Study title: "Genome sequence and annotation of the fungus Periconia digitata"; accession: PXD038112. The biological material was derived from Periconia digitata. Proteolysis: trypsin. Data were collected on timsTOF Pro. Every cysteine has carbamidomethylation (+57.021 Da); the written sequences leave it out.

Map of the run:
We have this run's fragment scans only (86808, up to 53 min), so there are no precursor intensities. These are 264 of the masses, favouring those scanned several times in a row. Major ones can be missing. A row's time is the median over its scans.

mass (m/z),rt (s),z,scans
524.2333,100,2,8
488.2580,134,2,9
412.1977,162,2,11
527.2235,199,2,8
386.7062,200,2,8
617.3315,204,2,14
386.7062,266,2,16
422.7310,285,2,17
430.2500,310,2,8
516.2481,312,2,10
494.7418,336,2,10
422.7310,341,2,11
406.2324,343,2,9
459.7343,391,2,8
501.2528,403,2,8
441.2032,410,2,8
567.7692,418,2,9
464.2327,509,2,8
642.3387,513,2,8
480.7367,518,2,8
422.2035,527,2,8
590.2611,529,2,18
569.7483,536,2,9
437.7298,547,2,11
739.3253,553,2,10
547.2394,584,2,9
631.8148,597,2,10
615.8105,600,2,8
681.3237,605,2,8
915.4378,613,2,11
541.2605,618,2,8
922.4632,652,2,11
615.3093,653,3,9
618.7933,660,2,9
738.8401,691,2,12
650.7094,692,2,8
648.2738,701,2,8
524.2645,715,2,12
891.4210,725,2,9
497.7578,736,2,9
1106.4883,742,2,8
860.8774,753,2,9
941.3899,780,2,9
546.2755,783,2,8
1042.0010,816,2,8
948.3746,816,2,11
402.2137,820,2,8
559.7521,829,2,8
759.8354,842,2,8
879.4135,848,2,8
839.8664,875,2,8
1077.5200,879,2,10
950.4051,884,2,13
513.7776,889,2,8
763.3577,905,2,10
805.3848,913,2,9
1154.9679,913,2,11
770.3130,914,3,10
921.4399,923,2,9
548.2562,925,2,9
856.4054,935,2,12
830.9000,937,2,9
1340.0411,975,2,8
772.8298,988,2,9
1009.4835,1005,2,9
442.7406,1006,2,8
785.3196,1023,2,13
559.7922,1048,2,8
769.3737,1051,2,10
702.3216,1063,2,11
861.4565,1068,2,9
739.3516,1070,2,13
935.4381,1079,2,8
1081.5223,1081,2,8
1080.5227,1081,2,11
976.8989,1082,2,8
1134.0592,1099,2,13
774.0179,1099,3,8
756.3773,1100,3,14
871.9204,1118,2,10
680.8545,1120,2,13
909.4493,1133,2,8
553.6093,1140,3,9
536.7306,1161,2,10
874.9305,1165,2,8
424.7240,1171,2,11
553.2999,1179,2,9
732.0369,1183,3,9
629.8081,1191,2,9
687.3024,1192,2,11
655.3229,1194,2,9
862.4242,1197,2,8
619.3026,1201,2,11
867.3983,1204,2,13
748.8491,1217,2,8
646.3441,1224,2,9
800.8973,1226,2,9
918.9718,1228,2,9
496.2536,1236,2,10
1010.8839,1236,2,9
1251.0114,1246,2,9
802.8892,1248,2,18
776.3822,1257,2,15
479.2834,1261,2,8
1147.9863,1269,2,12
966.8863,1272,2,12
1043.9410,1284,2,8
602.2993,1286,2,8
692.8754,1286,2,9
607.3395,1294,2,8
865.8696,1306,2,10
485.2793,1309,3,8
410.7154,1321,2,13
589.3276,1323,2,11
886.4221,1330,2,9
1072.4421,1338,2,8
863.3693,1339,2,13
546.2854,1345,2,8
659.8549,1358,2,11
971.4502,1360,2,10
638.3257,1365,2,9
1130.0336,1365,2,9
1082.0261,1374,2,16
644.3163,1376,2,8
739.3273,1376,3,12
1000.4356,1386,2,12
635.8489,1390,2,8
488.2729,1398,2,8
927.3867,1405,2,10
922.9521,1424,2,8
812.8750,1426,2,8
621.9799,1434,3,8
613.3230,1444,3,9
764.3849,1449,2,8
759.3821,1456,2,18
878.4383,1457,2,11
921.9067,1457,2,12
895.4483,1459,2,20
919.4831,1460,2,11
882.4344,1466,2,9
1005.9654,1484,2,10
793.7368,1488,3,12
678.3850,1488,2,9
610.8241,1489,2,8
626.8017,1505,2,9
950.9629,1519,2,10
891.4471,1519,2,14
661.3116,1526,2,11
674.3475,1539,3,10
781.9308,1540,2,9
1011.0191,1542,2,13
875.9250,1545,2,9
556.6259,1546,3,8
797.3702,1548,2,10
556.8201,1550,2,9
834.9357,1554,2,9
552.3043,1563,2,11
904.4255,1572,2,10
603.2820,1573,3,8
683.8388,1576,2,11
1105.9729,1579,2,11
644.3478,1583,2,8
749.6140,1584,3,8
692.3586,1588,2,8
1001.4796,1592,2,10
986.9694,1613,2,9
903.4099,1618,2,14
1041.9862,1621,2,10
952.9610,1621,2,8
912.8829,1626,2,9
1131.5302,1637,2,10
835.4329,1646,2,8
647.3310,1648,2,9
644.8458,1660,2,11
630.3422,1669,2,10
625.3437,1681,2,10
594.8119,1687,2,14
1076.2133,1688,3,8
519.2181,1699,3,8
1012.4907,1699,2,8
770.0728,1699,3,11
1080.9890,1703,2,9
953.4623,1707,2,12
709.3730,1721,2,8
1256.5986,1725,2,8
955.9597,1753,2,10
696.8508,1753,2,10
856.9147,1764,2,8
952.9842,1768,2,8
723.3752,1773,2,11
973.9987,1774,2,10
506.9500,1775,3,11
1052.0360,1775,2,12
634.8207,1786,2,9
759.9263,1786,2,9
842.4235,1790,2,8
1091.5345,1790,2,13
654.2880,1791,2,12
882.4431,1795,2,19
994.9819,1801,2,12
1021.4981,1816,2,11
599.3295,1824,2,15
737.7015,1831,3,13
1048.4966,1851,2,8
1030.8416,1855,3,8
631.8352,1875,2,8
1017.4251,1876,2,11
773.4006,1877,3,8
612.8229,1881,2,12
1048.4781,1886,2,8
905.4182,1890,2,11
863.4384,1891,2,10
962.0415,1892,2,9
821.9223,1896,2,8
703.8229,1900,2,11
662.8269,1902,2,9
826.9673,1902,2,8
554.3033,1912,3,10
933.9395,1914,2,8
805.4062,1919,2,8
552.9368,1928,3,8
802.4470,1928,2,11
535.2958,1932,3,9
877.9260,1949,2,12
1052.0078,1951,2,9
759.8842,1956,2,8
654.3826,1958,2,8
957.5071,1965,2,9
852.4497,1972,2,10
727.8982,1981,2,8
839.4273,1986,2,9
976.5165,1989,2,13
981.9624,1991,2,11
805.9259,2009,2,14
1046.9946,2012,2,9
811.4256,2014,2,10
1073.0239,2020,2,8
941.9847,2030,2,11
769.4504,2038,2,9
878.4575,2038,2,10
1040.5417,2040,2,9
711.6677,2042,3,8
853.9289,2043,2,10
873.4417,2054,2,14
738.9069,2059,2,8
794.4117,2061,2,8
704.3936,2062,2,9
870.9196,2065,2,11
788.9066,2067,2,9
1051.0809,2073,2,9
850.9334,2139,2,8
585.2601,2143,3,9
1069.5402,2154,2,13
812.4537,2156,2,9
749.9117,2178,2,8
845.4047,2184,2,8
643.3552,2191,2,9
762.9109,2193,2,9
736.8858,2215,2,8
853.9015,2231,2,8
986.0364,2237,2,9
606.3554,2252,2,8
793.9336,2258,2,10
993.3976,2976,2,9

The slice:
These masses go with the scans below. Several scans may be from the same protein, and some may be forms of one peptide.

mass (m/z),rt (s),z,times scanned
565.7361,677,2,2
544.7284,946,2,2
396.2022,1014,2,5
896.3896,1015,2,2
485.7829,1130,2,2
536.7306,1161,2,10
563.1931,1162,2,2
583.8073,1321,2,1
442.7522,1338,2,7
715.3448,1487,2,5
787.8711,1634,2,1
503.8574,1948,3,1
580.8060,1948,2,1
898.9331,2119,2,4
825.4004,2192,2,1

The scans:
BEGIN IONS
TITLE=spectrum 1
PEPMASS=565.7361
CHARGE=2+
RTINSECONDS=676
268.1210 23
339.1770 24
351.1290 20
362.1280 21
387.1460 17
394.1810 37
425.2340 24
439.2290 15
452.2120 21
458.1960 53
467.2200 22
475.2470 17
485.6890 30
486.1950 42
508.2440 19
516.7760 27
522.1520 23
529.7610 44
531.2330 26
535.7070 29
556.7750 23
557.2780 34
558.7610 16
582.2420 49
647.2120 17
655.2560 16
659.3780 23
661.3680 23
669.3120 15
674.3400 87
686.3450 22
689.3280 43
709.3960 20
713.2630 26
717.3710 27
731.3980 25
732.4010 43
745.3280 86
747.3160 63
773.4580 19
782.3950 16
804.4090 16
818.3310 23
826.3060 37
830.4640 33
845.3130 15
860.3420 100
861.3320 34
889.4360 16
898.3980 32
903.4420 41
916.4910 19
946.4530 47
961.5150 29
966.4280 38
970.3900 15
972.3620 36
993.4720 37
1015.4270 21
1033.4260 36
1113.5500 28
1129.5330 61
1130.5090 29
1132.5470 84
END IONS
Ranked matches: {"AAQDYDEYR": "fair, 80%"}
Source protein: Geranylgeranyl pyrophosphate synthetase (PDIGIT_LOCUS13816, A0A9W4UT29), if the peptide is right
Ions assigned: y6+ at 860.34 | y5+ at 745.33 | y4+ at 582.24 | y7-NH3++ at 486.20 | y7-H2O++ at 485.69 | y3+ at 467.22 | y7-H2O+ at 970.39

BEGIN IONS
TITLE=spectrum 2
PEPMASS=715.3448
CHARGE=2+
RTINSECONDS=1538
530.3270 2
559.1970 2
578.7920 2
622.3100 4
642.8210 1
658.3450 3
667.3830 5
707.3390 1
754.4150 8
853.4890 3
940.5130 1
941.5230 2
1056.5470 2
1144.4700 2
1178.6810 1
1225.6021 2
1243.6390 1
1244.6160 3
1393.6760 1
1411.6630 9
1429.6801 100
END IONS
Ranked matches: {"DASTDSVSHLLER": "firm, 99%"}
Source protein: Geranylgeranyl pyrophosphate synthetase (PDIGIT_LOCUS13816, A0A9W4UT29)
Ions assigned: p+ at 1429.68 | y6+ at 754.42 | y5+ at 667.38 | y11++ at 622.31 | y7+ at 853.49 | y10++ at 578.79 | y4+ at 530.33 | y11-H2O+ at 1225.60 | b6-H2O+ at 559.20 | y8+ M+1 at 941.52 | y8+ at 940.51 | y11+ at 1243.64

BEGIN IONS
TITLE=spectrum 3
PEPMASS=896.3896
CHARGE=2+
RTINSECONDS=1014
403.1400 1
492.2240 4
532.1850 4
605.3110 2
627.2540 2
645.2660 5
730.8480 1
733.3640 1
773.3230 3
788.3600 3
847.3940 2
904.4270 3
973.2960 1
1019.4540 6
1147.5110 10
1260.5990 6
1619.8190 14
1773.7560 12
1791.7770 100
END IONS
Ranked matches: {"SEDAELQDGNQITEDK": "firm, 99%"}
Source protein: Geranylgeranyl pyrophosphate synthetase (PDIGIT_LOCUS13816, A0A9W4UT29)
Ions assigned: p+ at 1791.78 | y10+ at 1147.51 | y9+ at 1019.45 | y11+ at 1260.60 | b6+ at 645.27 | y4+ at 492.22 | b5+ at 532.19 | b7+ at 773.32 | y14++ at 788.36 | y8+ at 904.43 | b6-H2O+ at 627.25 | y5+ at 605.31 | y13++ at 730.85 | b4+ at 403.14 | y6+ at 733.36

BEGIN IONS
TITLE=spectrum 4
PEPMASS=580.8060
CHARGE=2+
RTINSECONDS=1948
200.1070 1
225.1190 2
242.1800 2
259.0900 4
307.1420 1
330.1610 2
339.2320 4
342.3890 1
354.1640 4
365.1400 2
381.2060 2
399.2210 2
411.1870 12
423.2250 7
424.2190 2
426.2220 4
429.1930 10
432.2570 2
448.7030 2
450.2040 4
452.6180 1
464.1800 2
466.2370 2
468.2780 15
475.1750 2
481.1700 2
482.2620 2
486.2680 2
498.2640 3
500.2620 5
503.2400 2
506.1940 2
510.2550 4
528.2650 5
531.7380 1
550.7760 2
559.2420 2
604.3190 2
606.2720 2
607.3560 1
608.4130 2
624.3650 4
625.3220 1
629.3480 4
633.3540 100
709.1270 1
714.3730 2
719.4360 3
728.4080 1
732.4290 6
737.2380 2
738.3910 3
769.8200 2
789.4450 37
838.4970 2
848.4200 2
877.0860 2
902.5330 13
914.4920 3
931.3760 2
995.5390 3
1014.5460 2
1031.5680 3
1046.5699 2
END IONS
Ranked matches: {"EELGVPLKEF": "firm, 99%"}
Source protein: Cytochrome c oxidase subunit 6, mitochondrial (PDIGIT_LOCUS3078, A0A9W4U654)
Ions assigned: y5+ at 633.35 | y7+ at 789.45 | internal PLKE at 468.28 | y8+ at 902.53 | b4-H2O+ at 411.19 | b4+ at 429.19 | y3+ at 423.23 | y6+ at 732.43 | b5+ at 528.27 | b2+ at 259.09 | b5-H2O+ at 510.26 | b3-H2O+ at 354.16 | b9+ at 995.54 | y9+ at 1031.57 | b7+ at 738.39 | y9-NH3+ at 1014.55 | internal ELGV at 399.22 | b6+ at 625.32

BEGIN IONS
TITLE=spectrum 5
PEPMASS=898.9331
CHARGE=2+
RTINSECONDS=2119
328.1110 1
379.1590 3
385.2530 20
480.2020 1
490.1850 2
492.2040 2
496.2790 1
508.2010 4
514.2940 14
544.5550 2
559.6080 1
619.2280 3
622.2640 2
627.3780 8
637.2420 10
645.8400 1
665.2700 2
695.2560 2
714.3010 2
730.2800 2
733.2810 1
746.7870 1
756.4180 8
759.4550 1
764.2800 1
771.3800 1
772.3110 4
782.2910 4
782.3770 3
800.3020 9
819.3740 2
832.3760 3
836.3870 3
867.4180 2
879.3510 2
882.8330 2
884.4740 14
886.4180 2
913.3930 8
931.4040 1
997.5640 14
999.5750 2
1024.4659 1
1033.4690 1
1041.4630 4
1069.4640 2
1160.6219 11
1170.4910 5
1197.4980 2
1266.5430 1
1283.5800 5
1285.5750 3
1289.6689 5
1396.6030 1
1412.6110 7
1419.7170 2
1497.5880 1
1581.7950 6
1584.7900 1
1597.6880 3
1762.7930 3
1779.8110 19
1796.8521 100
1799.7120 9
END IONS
Ranked matches: {"SQYEEYLQELEPIR": "firm, 99%"}
Source protein: Cytochrome c oxidase subunit 6, mitochondrial (PDIGIT_LOCUS3078, A0A9W4U654)
Ions assigned: p+ at 1796.85 | y3+ at 385.25 | y8+ at 997.56 | y7+ at 884.47 | y4+ at 514.29 | y9+ at 1160.62 | b5+ at 637.24 | b6+ at 800.30 | y6+ at 756.42 | y5+ at 627.38 | b7+ at 913.39 | b11+ at 1412.61 | y12+ at 1581.80 | y10+ at 1289.67 | b10+ at 1283.58 | b9+ at 1170.49 | a6+ at 772.31 | b4+ at 508.20 | b6-H2O+ at 782.29 | b8+ at 1041.46 | y12-H2O++ at 782.38 | b3+ at 379.16 | b5-H2O+ at 619.23 | b4-H2O+ at 490.19 | a4+ at 480.20 | b10-NH3+ at 1266.54 | y4-H2O+ at 496.28

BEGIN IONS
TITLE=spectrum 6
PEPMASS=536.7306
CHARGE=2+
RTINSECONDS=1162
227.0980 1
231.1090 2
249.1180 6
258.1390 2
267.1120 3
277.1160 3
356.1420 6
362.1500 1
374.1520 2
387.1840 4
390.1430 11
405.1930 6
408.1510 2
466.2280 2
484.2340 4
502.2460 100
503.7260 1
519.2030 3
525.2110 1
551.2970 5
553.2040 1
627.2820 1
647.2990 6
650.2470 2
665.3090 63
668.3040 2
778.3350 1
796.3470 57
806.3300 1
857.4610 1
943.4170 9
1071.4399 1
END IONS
Ranked matches: {"EFMYPEEK": "firm, 99%"}
Source protein: Cytochrome c oxidase subunit 6, mitochondrial (PDIGIT_LOCUS3078, A0A9W4U654)
Ions assigned: y4+ at 502.25 | y5+ at 665.31 | y6+ at 796.35 | b3-H2O+ at 390.14 | y7+ at 943.42 | y5-H2O+ at 647.30 | a2+ at 249.12 | internal PEE at 356.14 | y3+ at 405.19 | y4-H2O+ at 484.23 | y3-H2O+ at 387.18 | b2+ at 277.12 | internal YPEE at 519.20 | y2-H2O+ at 258.14 | b3+ at 408.15 | b4-H2O+ at 553.20 | y6-H2O+ at 778.34

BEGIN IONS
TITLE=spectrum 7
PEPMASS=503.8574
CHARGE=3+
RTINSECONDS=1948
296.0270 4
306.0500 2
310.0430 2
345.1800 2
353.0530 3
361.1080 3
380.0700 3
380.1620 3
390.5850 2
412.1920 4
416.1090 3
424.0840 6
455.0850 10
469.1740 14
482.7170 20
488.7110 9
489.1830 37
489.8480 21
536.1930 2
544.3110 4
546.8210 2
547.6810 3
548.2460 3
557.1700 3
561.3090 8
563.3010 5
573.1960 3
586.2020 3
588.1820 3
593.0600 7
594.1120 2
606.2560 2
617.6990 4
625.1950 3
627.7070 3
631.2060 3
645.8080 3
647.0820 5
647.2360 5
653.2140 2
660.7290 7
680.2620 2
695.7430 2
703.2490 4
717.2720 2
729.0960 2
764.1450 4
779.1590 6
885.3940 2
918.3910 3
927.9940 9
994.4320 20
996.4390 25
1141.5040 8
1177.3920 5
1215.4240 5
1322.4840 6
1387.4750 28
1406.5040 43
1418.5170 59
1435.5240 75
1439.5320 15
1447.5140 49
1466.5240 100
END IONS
Ranked matches: no peptide assigned

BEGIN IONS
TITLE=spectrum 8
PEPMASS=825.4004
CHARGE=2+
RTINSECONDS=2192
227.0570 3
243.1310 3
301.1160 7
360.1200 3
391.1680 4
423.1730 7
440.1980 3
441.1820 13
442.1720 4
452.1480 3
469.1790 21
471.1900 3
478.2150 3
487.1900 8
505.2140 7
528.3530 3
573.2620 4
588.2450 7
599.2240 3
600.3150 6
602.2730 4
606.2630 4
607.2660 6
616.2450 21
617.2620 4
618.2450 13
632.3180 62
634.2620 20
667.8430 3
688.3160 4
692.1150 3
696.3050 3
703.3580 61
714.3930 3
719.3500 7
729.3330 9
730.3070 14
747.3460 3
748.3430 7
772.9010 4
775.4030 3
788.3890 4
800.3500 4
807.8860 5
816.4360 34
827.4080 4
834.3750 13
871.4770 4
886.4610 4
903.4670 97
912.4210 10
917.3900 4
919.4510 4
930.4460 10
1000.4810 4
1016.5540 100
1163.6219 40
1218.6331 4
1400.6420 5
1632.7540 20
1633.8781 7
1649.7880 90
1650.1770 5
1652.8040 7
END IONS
Ranked matches: {"ENGWFLSIAPTDTAK": "firm, 99%"}
Source protein: Uncharacterized protein (PDIGIT_LOCUS13255, A0A9W4XVZ9)
Ions assigned: y10+ at 1016.55 | y9+ at 903.47 | y6+ at 632.32 | y7+ at 703.36 | y11+ at 1163.62 | y8+ at 816.44 | b4-H2O+ at 469.18 | b5-H2O+ at 616.25 | b5+ at 634.26 | b6-NH3+ at 730.31 | b7+ at 834.38 | b8-NH3+ at 930.45 | b6-H2O+ at 729.33 | b4+ at 487.19 | b3+ at 301.12 | internal NGWF at 505.21 | a6+ at 719.35 | b9-H2O+ at 1000.48 | y9-NH3+ at 886.46 | a5+ at 606.26 | b6+ at 747.35

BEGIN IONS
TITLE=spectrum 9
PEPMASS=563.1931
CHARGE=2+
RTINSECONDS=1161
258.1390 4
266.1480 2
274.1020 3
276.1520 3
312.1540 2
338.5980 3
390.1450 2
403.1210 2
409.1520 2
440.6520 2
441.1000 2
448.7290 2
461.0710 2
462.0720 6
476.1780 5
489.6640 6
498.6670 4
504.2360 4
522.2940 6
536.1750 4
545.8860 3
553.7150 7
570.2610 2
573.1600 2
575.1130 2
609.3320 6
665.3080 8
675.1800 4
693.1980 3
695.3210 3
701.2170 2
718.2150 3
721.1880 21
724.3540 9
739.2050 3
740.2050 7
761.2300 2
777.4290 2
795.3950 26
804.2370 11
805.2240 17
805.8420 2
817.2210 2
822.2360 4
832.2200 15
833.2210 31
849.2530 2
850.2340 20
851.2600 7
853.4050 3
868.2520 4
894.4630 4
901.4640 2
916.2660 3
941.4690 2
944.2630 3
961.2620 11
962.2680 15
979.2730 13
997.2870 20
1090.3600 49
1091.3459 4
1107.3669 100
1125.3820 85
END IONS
Ranked matches: no confident match

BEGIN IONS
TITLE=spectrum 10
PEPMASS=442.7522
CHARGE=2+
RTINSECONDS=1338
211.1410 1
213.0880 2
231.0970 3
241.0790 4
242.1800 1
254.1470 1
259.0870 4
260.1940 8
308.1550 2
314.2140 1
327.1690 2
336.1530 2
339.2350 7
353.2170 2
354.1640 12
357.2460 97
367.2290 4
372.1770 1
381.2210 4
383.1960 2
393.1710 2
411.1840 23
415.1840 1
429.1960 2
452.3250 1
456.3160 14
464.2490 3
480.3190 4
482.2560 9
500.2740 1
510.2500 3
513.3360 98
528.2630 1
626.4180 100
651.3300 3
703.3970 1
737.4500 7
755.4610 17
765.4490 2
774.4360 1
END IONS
Against scan 4, this peptide measures about 276.11 Da lighter. Shared peaks include that scan's b2+, b4+ and b5+. Shifted by that mass: scan 4's y5+ to 357.25 (y3+ here), y6+ to 456.32 (y4+ here), y7+ to 513.34 (y5+ here), y8+ to 626.42 (y6+ here), y9+ to 755.46 (y7+ here).
Ranked matches: {"EELGVPLK": "firm, 99%"}
Source protein: Cytochrome c oxidase subunit 6, mitochondrial (PDIGIT_LOCUS3078, A0A9W4U654)
Ions assigned: y6+ at 626.42 | y5+ at 513.34 | y3+ at 357.25 | b4-H2O+ at 411.18 | y7+ at 755.46 | y4+ at 456.32 | b3-H2O+ at 354.16 | y2+ at 260.19 | y7-H2O+ at 737.45 | y3-H2O+ at 339.24 | b2-H2O+ at 241.08 | b2+ at 259.09 | internal LGVP at 367.23 | b5-H2O+ at 510.25 | a2+ at 231.10 | b4+ at 429.20 | internal PL at 211.14 | internal GVP at 254.15 | b5+ at 528.26 | b3+ at 372.18

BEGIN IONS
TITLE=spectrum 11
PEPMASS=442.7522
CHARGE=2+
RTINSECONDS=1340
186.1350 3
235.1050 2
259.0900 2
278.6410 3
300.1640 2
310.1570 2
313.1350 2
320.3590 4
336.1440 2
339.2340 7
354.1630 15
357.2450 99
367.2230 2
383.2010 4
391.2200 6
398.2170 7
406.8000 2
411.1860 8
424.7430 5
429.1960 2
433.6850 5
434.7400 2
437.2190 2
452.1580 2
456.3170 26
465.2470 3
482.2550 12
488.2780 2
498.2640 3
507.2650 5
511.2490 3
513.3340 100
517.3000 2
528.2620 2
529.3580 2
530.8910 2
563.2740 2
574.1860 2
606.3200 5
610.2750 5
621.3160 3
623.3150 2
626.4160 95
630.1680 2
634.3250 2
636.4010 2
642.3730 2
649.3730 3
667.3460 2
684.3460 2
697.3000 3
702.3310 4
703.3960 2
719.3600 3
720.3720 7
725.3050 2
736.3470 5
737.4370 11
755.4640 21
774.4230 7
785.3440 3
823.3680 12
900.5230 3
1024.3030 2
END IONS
Same precursor as scan 10 and at about the same time. Recurring here: scan 10's b2+, b4+, b5+, y3+, y4+, y5+, y6+ and y7+.
Ranked matches: {"EELGVPLK": "firm, 99%"}
Source protein: Cytochrome c oxidase subunit 6, mitochondrial (PDIGIT_LOCUS3078, A0A9W4U654)
Ions assigned: y5+ at 513.33 | y3+ at 357.25 | y6+ at 626.42 | y4+ at 456.32 | y7+ at 755.46 | b3-H2O+ at 354.16 | y7-H2O+ at 737.44 | b4-H2O+ at 411.19 | b7-H2O+ at 720.37 | y3-H2O+ at 339.23 | b5+ at 528.26 | b4+ at 429.20 | b2+ at 259.09

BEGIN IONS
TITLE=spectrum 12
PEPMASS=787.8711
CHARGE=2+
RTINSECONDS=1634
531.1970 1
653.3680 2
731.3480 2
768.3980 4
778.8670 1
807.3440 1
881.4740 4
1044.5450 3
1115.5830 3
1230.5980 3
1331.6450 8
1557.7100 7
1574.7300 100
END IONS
Ranked matches: {"NETDAYIDHVLER": "firm, 99%"}
Source protein: Geranylgeranyl pyrophosphate synthetase (PDIGIT_LOCUS13816, A0A9W4UT29)
Ions assigned: p+ at 1574.73 | y11+ at 1331.65 | y7+ at 881.47 | y6+ at 768.40 | y9+ at 1115.58 | y8+ at 1044.55 | y10+ at 1230.60 | y5+ at 653.37 | b5+ at 531.20 | p-H2O++ at 778.87 | b7+ at 807.34

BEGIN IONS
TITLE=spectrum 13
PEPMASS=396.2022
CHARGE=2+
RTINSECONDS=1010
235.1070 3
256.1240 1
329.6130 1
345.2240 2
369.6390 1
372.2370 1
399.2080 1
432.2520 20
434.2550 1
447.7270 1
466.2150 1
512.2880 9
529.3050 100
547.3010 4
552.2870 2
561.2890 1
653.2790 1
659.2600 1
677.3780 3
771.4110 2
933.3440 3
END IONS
Ranked matches: {"DFPSAVR": "good, 90%"}
Source protein: Cytochrome c oxidase subunit 6, mitochondrial (PDIGIT_LOCUS3078, A0A9W4U654)
Ions assigned: y5+ at 529.31 | y4+ at 432.25 | y5-NH3+ at 512.29 | a2+ at 235.11 | y3+ at 345.22

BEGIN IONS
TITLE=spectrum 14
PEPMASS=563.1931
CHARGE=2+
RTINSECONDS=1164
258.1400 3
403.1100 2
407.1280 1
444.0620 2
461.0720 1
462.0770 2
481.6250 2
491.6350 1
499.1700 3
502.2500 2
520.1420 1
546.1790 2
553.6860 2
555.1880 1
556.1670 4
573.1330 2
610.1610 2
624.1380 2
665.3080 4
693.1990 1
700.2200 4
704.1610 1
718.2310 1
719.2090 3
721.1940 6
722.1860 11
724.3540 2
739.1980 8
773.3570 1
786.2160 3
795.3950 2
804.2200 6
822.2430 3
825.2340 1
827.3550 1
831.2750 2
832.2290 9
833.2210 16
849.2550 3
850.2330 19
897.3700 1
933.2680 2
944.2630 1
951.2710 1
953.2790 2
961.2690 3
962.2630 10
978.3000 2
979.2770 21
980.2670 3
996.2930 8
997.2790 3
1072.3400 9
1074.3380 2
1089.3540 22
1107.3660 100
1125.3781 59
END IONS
Relative to scan 6, the neutral mass is about 52.92 Da heavier. The peaks in common include scan 6's y4+ and y5+. Shifted by that mass: scan 6's b3+ to 461.07.
Ranked matches: {"EFMYPEEK, carrying an iron(III) ion in place of three protons (+52.911 Da) at an undetermined site": "good, 90%"}
Source protein: Cytochrome c oxidase subunit 6, mitochondrial (PDIGIT_LOCUS3078, A0A9W4U654)
Ions assigned: p+ at 1125.38 | b7+ at 979.28 | b6+ at 850.23 | b6-H2O+ at 832.23 | b5+ at 721.19 | y5+ at 665.31 | a6+ at 822.24 | b7-H2O+ at 961.27 | y4+ at 502.25 | b4+ at 624.14 | a5+ at 693.20 | b3+ at 461.07

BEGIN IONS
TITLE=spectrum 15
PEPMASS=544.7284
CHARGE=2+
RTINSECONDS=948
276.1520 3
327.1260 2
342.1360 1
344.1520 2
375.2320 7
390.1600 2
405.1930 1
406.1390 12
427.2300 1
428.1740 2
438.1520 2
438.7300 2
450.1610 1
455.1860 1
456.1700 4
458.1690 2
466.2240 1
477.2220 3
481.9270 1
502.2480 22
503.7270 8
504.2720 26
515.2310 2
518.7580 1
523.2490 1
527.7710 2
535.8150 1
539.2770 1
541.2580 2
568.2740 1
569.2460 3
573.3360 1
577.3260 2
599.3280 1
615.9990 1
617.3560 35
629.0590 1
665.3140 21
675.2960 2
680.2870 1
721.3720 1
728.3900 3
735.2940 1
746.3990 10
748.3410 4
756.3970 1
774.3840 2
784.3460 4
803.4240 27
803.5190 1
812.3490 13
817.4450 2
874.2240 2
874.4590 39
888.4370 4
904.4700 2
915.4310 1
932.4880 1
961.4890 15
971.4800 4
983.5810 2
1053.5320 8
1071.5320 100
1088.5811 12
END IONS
Compared with scan 6, the neutral mass is about 16.00 Da heavier. Recurring here: scan 6's y3+, y4+ and y5+. Shifted by that mass: scan 6's y6+ to 812.35.
Ranked matches: {"EFM[Oxidation]YPEEK": "firm, 99%"}
Source protein: Cytochrome c oxidase subunit 6, mitochondrial (PDIGIT_LOCUS3078, A0A9W4U654)
Ions assigned: y4+ at 502.25 | y5+ at 665.31 | y6+ at 812.35 | b3-H2O+ at 406.14 | y2+ at 276.15 | y3+ at 405.19
Likely also present: QSAGELESLR, 2+, precursor 545.27. Ions: b4+ at 344.15 | y3+ at 375.23 | y4+ at 504.27 | y5+ at 617.36 | y6+ at 746.40 | y7+ at 803.42 | y8+ at 874.46 | b9+ at 915.43 | y9+ at 961.49

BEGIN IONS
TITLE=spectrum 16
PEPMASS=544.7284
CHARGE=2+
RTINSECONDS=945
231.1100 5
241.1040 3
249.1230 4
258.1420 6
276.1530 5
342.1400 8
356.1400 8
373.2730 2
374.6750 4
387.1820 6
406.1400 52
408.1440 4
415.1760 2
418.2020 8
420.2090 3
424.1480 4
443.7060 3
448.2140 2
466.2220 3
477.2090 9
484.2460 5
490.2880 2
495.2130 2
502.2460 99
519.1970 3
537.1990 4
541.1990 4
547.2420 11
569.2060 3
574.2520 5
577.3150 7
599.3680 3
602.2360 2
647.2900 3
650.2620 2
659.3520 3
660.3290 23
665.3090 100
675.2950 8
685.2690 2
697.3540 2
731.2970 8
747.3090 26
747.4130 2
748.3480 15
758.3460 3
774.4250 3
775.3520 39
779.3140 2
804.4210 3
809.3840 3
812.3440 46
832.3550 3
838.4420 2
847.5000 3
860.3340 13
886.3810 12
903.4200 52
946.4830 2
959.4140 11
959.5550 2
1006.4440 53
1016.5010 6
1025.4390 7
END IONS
The same precursor as scan 15 and at about the same time. The peaks in common include scan 15's y2+, y4+, y5+ and y6+.
Ranked matches: {"EFM[Oxidation]YPEEK": "firm, 99%"}
Source protein: Cytochrome c oxidase subunit 6, mitochondrial (PDIGIT_LOCUS3078, A0A9W4U654)
Ions assigned: y5+ at 665.31 | y4+ at 502.25 | b3-H2O+ at 406.14 | y6+ at 812.34 | y6-CH4SO+ at 748.35 | y7+ at 959.41 | internal PEE at 356.14 | y2-H2O+ at 258.14 | y3-H2O+ at 387.18 | y2+ at 276.15 | a2+ at 249.12 | b3+ at 424.15 | internal M[Oxidation]YPE at 537.20 | b4-H2O+ at 569.21

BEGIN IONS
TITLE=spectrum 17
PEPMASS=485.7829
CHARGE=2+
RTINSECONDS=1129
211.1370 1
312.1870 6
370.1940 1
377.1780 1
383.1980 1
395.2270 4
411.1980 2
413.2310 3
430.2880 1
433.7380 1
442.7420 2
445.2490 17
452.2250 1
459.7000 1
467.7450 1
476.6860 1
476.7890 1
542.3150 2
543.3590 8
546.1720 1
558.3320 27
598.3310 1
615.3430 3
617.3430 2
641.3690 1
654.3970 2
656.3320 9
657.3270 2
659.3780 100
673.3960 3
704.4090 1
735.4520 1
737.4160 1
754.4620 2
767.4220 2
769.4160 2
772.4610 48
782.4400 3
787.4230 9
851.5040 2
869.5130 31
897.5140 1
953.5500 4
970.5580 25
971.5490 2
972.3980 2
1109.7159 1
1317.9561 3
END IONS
Ranked matches: {"TPITIGNVR": "firm, 99%"}
Source protein: Geranylgeranyl pyrophosphate synthetase (PDIGIT_LOCUS13816, A0A9W4UT29)
Ions assigned: y6+ at 659.38 | y7+ at 772.46 | y8+ at 869.51 | y5+ at 558.33 | p+ at 970.56 | y4+ at 445.25 | b3+ at 312.19 | b4-H2O+ at 395.23 | y8-H2O+ at 851.50 | y6-H2O+ at 641.37

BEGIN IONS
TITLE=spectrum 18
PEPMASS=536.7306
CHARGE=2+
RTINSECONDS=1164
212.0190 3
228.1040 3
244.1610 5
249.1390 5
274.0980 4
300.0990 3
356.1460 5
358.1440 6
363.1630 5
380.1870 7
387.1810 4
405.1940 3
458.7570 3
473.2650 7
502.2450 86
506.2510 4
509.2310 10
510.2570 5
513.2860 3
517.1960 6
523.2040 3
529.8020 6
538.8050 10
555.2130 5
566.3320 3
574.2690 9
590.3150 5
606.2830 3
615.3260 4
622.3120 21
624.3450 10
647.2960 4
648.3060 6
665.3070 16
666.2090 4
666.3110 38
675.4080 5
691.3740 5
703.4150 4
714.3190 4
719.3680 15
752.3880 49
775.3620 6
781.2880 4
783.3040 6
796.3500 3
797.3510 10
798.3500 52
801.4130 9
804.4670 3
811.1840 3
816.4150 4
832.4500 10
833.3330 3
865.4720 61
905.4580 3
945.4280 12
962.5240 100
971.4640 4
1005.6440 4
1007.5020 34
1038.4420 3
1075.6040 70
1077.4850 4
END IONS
Same precursor as scan 6 and at about the same time. Shared peaks include scan 6's y3+, y4+, y5+ and y6+.
Ranked matches: {"EFMYPEEK": "good, 90%"}
Source protein: Cytochrome c oxidase subunit 6, mitochondrial (PDIGIT_LOCUS3078, A0A9W4U654)
Ions assigned: y4+ at 502.25 | y5+ at 665.31 | y5-H2O+ at 647.30 | y3-H2O+ at 387.18 | y6+ at 796.35 | y3+ at 405.19

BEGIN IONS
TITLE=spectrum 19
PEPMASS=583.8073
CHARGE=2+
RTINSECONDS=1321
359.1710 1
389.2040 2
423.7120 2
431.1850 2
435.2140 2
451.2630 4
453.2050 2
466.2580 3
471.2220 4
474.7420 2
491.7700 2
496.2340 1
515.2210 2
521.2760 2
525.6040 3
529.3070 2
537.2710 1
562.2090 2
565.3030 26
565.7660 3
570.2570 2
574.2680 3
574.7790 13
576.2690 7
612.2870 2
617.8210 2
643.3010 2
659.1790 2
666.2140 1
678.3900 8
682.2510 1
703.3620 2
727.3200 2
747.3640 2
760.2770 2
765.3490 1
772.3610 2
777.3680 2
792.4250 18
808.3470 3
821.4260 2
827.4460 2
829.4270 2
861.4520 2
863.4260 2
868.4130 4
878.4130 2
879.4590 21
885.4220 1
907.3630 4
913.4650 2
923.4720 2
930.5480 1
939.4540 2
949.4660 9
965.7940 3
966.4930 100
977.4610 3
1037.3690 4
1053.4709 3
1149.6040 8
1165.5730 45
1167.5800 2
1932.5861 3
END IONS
Ranked matches: {"SISSNINLYR": "firm, 99%"}
Source protein: Geranylgeranyl pyrophosphate synthetase (PDIGIT_LOCUS13816, A0A9W4UT29)
Ions assigned: y8+ at 966.49 | y4+ at 565.30 | y7+ at 879.46 | y6+ at 792.43 | y8-NH3+ at 949.47 | y5+ at 678.39 | y3+ at 451.26 | b5-H2O+ at 471.22 | b8+ at 829.43 | y7-H2O+ at 861.45 | y8-H2O++ at 474.74

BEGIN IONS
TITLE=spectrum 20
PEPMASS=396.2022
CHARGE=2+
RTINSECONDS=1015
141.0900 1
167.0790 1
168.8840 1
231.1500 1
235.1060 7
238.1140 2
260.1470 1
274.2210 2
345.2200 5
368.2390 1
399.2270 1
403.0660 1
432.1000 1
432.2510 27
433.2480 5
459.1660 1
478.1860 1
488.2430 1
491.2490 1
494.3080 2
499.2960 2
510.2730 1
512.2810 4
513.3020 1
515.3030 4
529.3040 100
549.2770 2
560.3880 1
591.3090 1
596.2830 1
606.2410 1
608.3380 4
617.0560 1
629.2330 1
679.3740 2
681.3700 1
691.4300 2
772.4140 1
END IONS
The same precursor as scan 13 and at about the same time. Recurring here: scan 13's y3+, y4+ and y5+.
Ranked matches: {"DFPSAVR": "fair, 75%"}
Source protein: Cytochrome c oxidase subunit 6, mitochondrial (PDIGIT_LOCUS3078, A0A9W4U654), if the peptide is right
Ions assigned: y5+ at 529.30 | y4+ at 432.25 | a2+ at 235.11 | y3+ at 345.22 | y5-NH3+ at 512.28

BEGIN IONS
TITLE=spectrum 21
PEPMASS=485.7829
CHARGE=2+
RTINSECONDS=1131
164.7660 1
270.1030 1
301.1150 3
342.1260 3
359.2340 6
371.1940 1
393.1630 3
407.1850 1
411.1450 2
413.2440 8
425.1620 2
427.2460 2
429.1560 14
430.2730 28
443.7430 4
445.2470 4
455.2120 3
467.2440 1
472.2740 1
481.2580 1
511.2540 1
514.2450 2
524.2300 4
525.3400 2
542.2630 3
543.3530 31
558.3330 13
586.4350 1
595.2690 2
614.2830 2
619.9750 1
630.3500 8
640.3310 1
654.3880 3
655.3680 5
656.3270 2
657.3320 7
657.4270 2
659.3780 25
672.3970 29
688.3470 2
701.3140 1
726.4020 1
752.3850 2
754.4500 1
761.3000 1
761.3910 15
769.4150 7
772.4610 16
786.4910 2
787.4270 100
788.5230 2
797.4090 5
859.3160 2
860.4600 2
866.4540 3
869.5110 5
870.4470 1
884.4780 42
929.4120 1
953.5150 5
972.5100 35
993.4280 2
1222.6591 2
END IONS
The same precursor as scan 17 and at about the same time. The peaks in common include scan 17's y4+, y5+, y6+, y7+ and y8+.
Ranked matches: {"TPITIGNVR": "good, 90%"}
Source protein: Geranylgeranyl pyrophosphate synthetase (PDIGIT_LOCUS13816, A0A9W4UT29)
Ions assigned: y6+ at 659.38 | y7+ at 772.46 | y5+ at 558.33 | y8+ at 869.51 | y4+ at 445.25 | y7-H2O+ at 754.45
Likely also present: SPDELALAR, 2+, precursor 486.26. Ions: y3+ at 359.23 | b4+ at 429.16 | y4+ at 430.27 | y5+ at 543.35 | y6+ at 672.40 | y7+ at 787.43 | y8+ at 884.48

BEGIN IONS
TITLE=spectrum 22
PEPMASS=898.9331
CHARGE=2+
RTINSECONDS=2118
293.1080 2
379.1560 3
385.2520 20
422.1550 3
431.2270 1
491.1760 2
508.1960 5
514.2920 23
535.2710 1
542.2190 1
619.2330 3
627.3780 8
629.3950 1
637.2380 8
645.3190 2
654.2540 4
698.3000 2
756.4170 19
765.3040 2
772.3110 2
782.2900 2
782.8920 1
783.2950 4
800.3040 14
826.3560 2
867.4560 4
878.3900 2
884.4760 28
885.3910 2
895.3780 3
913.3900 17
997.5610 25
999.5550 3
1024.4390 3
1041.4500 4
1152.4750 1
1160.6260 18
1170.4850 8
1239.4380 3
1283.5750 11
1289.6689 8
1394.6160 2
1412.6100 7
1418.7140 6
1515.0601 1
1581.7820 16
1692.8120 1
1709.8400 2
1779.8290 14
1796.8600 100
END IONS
The same precursor as scan 5 and at about the same time. Shared peaks include scan 5's y4+, y5+, y6+, y7+, y8+, y9+, y10+ and y12+.
Ranked matches: {"SQYEEYLQELEPIR": "firm, 99%"}
Source protein: Cytochrome c oxidase subunit 6, mitochondrial (PDIGIT_LOCUS3078, A0A9W4U654)
Ions assigned: p+ at 1796.86 | y7+ at 884.48 | y8+ at 997.56 | y4+ at 514.29 | y3+ at 385.25 | y6+ at 756.42 | y9+ at 1160.63 | b7+ at 913.39 | y12+ at 1581.78 | b6+ at 800.30 | b10+ at 1283.58 | b5+ at 637.24 | y5+ at 627.38 | y10+ at 1289.67 | b9+ at 1170.49 | b11+ at 1412.61 | y11+ at 1418.71 | b4+ at 508.20 | b8+ at 1041.45 | b6-NH3+ at 783.30 | y7-NH3+ at 867.46 | b7-H2O+ at 895.38 | b5-H2O+ at 619.23 | b3+ at 379.16 | b8-NH3+ at 1024.44 | internal YEE at 422.16 | y13+ at 1709.84 | b6-H2O+ at 782.29 | a6+ at 772.31 | b11-H2O+ at 1394.62 | a7+ at 885.39 | b4-NH3+ at 491.18 | y13-NH3+ at 1692.81 | b9-H2O+ at 1152.48 | y12-NH3++ at 782.89

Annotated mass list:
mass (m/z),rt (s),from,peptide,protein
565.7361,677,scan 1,AAQDYDEYR (uncertain),"Geranylgeranyl pyrophosphate synthetase (A0A9W4UT29), if the peptide is right"
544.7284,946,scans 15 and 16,EFM[Oxidation]YPEEK,"Cytochrome c oxidase subunit 6, mitochondrial (A0A9W4U654)"
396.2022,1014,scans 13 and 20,DFPSAVR,"Cytochrome c oxidase subunit 6, mitochondrial (A0A9W4U654)"
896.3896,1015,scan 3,SEDAELQDGNQITEDK,Geranylgeranyl pyrophosphate synthetase (A0A9W4UT29)
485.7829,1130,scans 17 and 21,TPITIGNVR,Geranylgeranyl pyrophosphate synthetase (A0A9W4UT29)
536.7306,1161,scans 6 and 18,EFMYPEEK,"Cytochrome c oxidase subunit 6, mitochondrial (A0A9W4U654)"
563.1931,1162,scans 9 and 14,"EFMYPEEK and an iron(III) ion in place of three protons (+52.911 Da), position not fixed by the fragments","Cytochrome c oxidase subunit 6, mitochondrial (A0A9W4U654)"
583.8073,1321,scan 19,SISSNINLYR,Geranylgeranyl pyrophosphate synthetase (A0A9W4UT29)
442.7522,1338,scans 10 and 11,EELGVPLK,"Cytochrome c oxidase subunit 6, mitochondrial (A0A9W4U654)"
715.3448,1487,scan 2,DASTDSVSHLLER,Geranylgeranyl pyrophosphate synthetase (A0A9W4UT29)
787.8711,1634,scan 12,NETDAYIDHVLER,Geranylgeranyl pyrophosphate synthetase (A0A9W4UT29)
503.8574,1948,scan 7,not assigned,-
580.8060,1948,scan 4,EELGVPLKEF,"Cytochrome c oxidase subunit 6, mitochondrial (A0A9W4U654)"
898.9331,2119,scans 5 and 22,SQYEEYLQELEPIR,"Cytochrome c oxidase subunit 6, mitochondrial (A0A9W4U654)"
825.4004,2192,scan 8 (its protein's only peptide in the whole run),ENGWFLSIAPTDTAK,Uncharacterized protein (A0A9W4XVZ9) (rests on one peptide)

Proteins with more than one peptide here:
- Scans 2, 3, 12, 17, 19 and 21: 5 peptides of Geranylgeranyl pyrophosphate synthetase (PDIGIT_LOCUS13816, A0A9W4UT29). These scans cover residues 192-204, 210-222, 360-375, 398-406 and 459-468 of its 612 residues. Scan 1 may belong here too.
- Scans 4, 5, 6, 10, 11, 13, 14, 15, 16, 18 and 22: 5 peptides of Cytochrome c oxidase subunit 6, mitochondrial (PDIGIT_LOCUS3078, A0A9W4U654). These scans cover residues 100-106 and 119-148 of its 148 residues. Scan 20 may belong here too.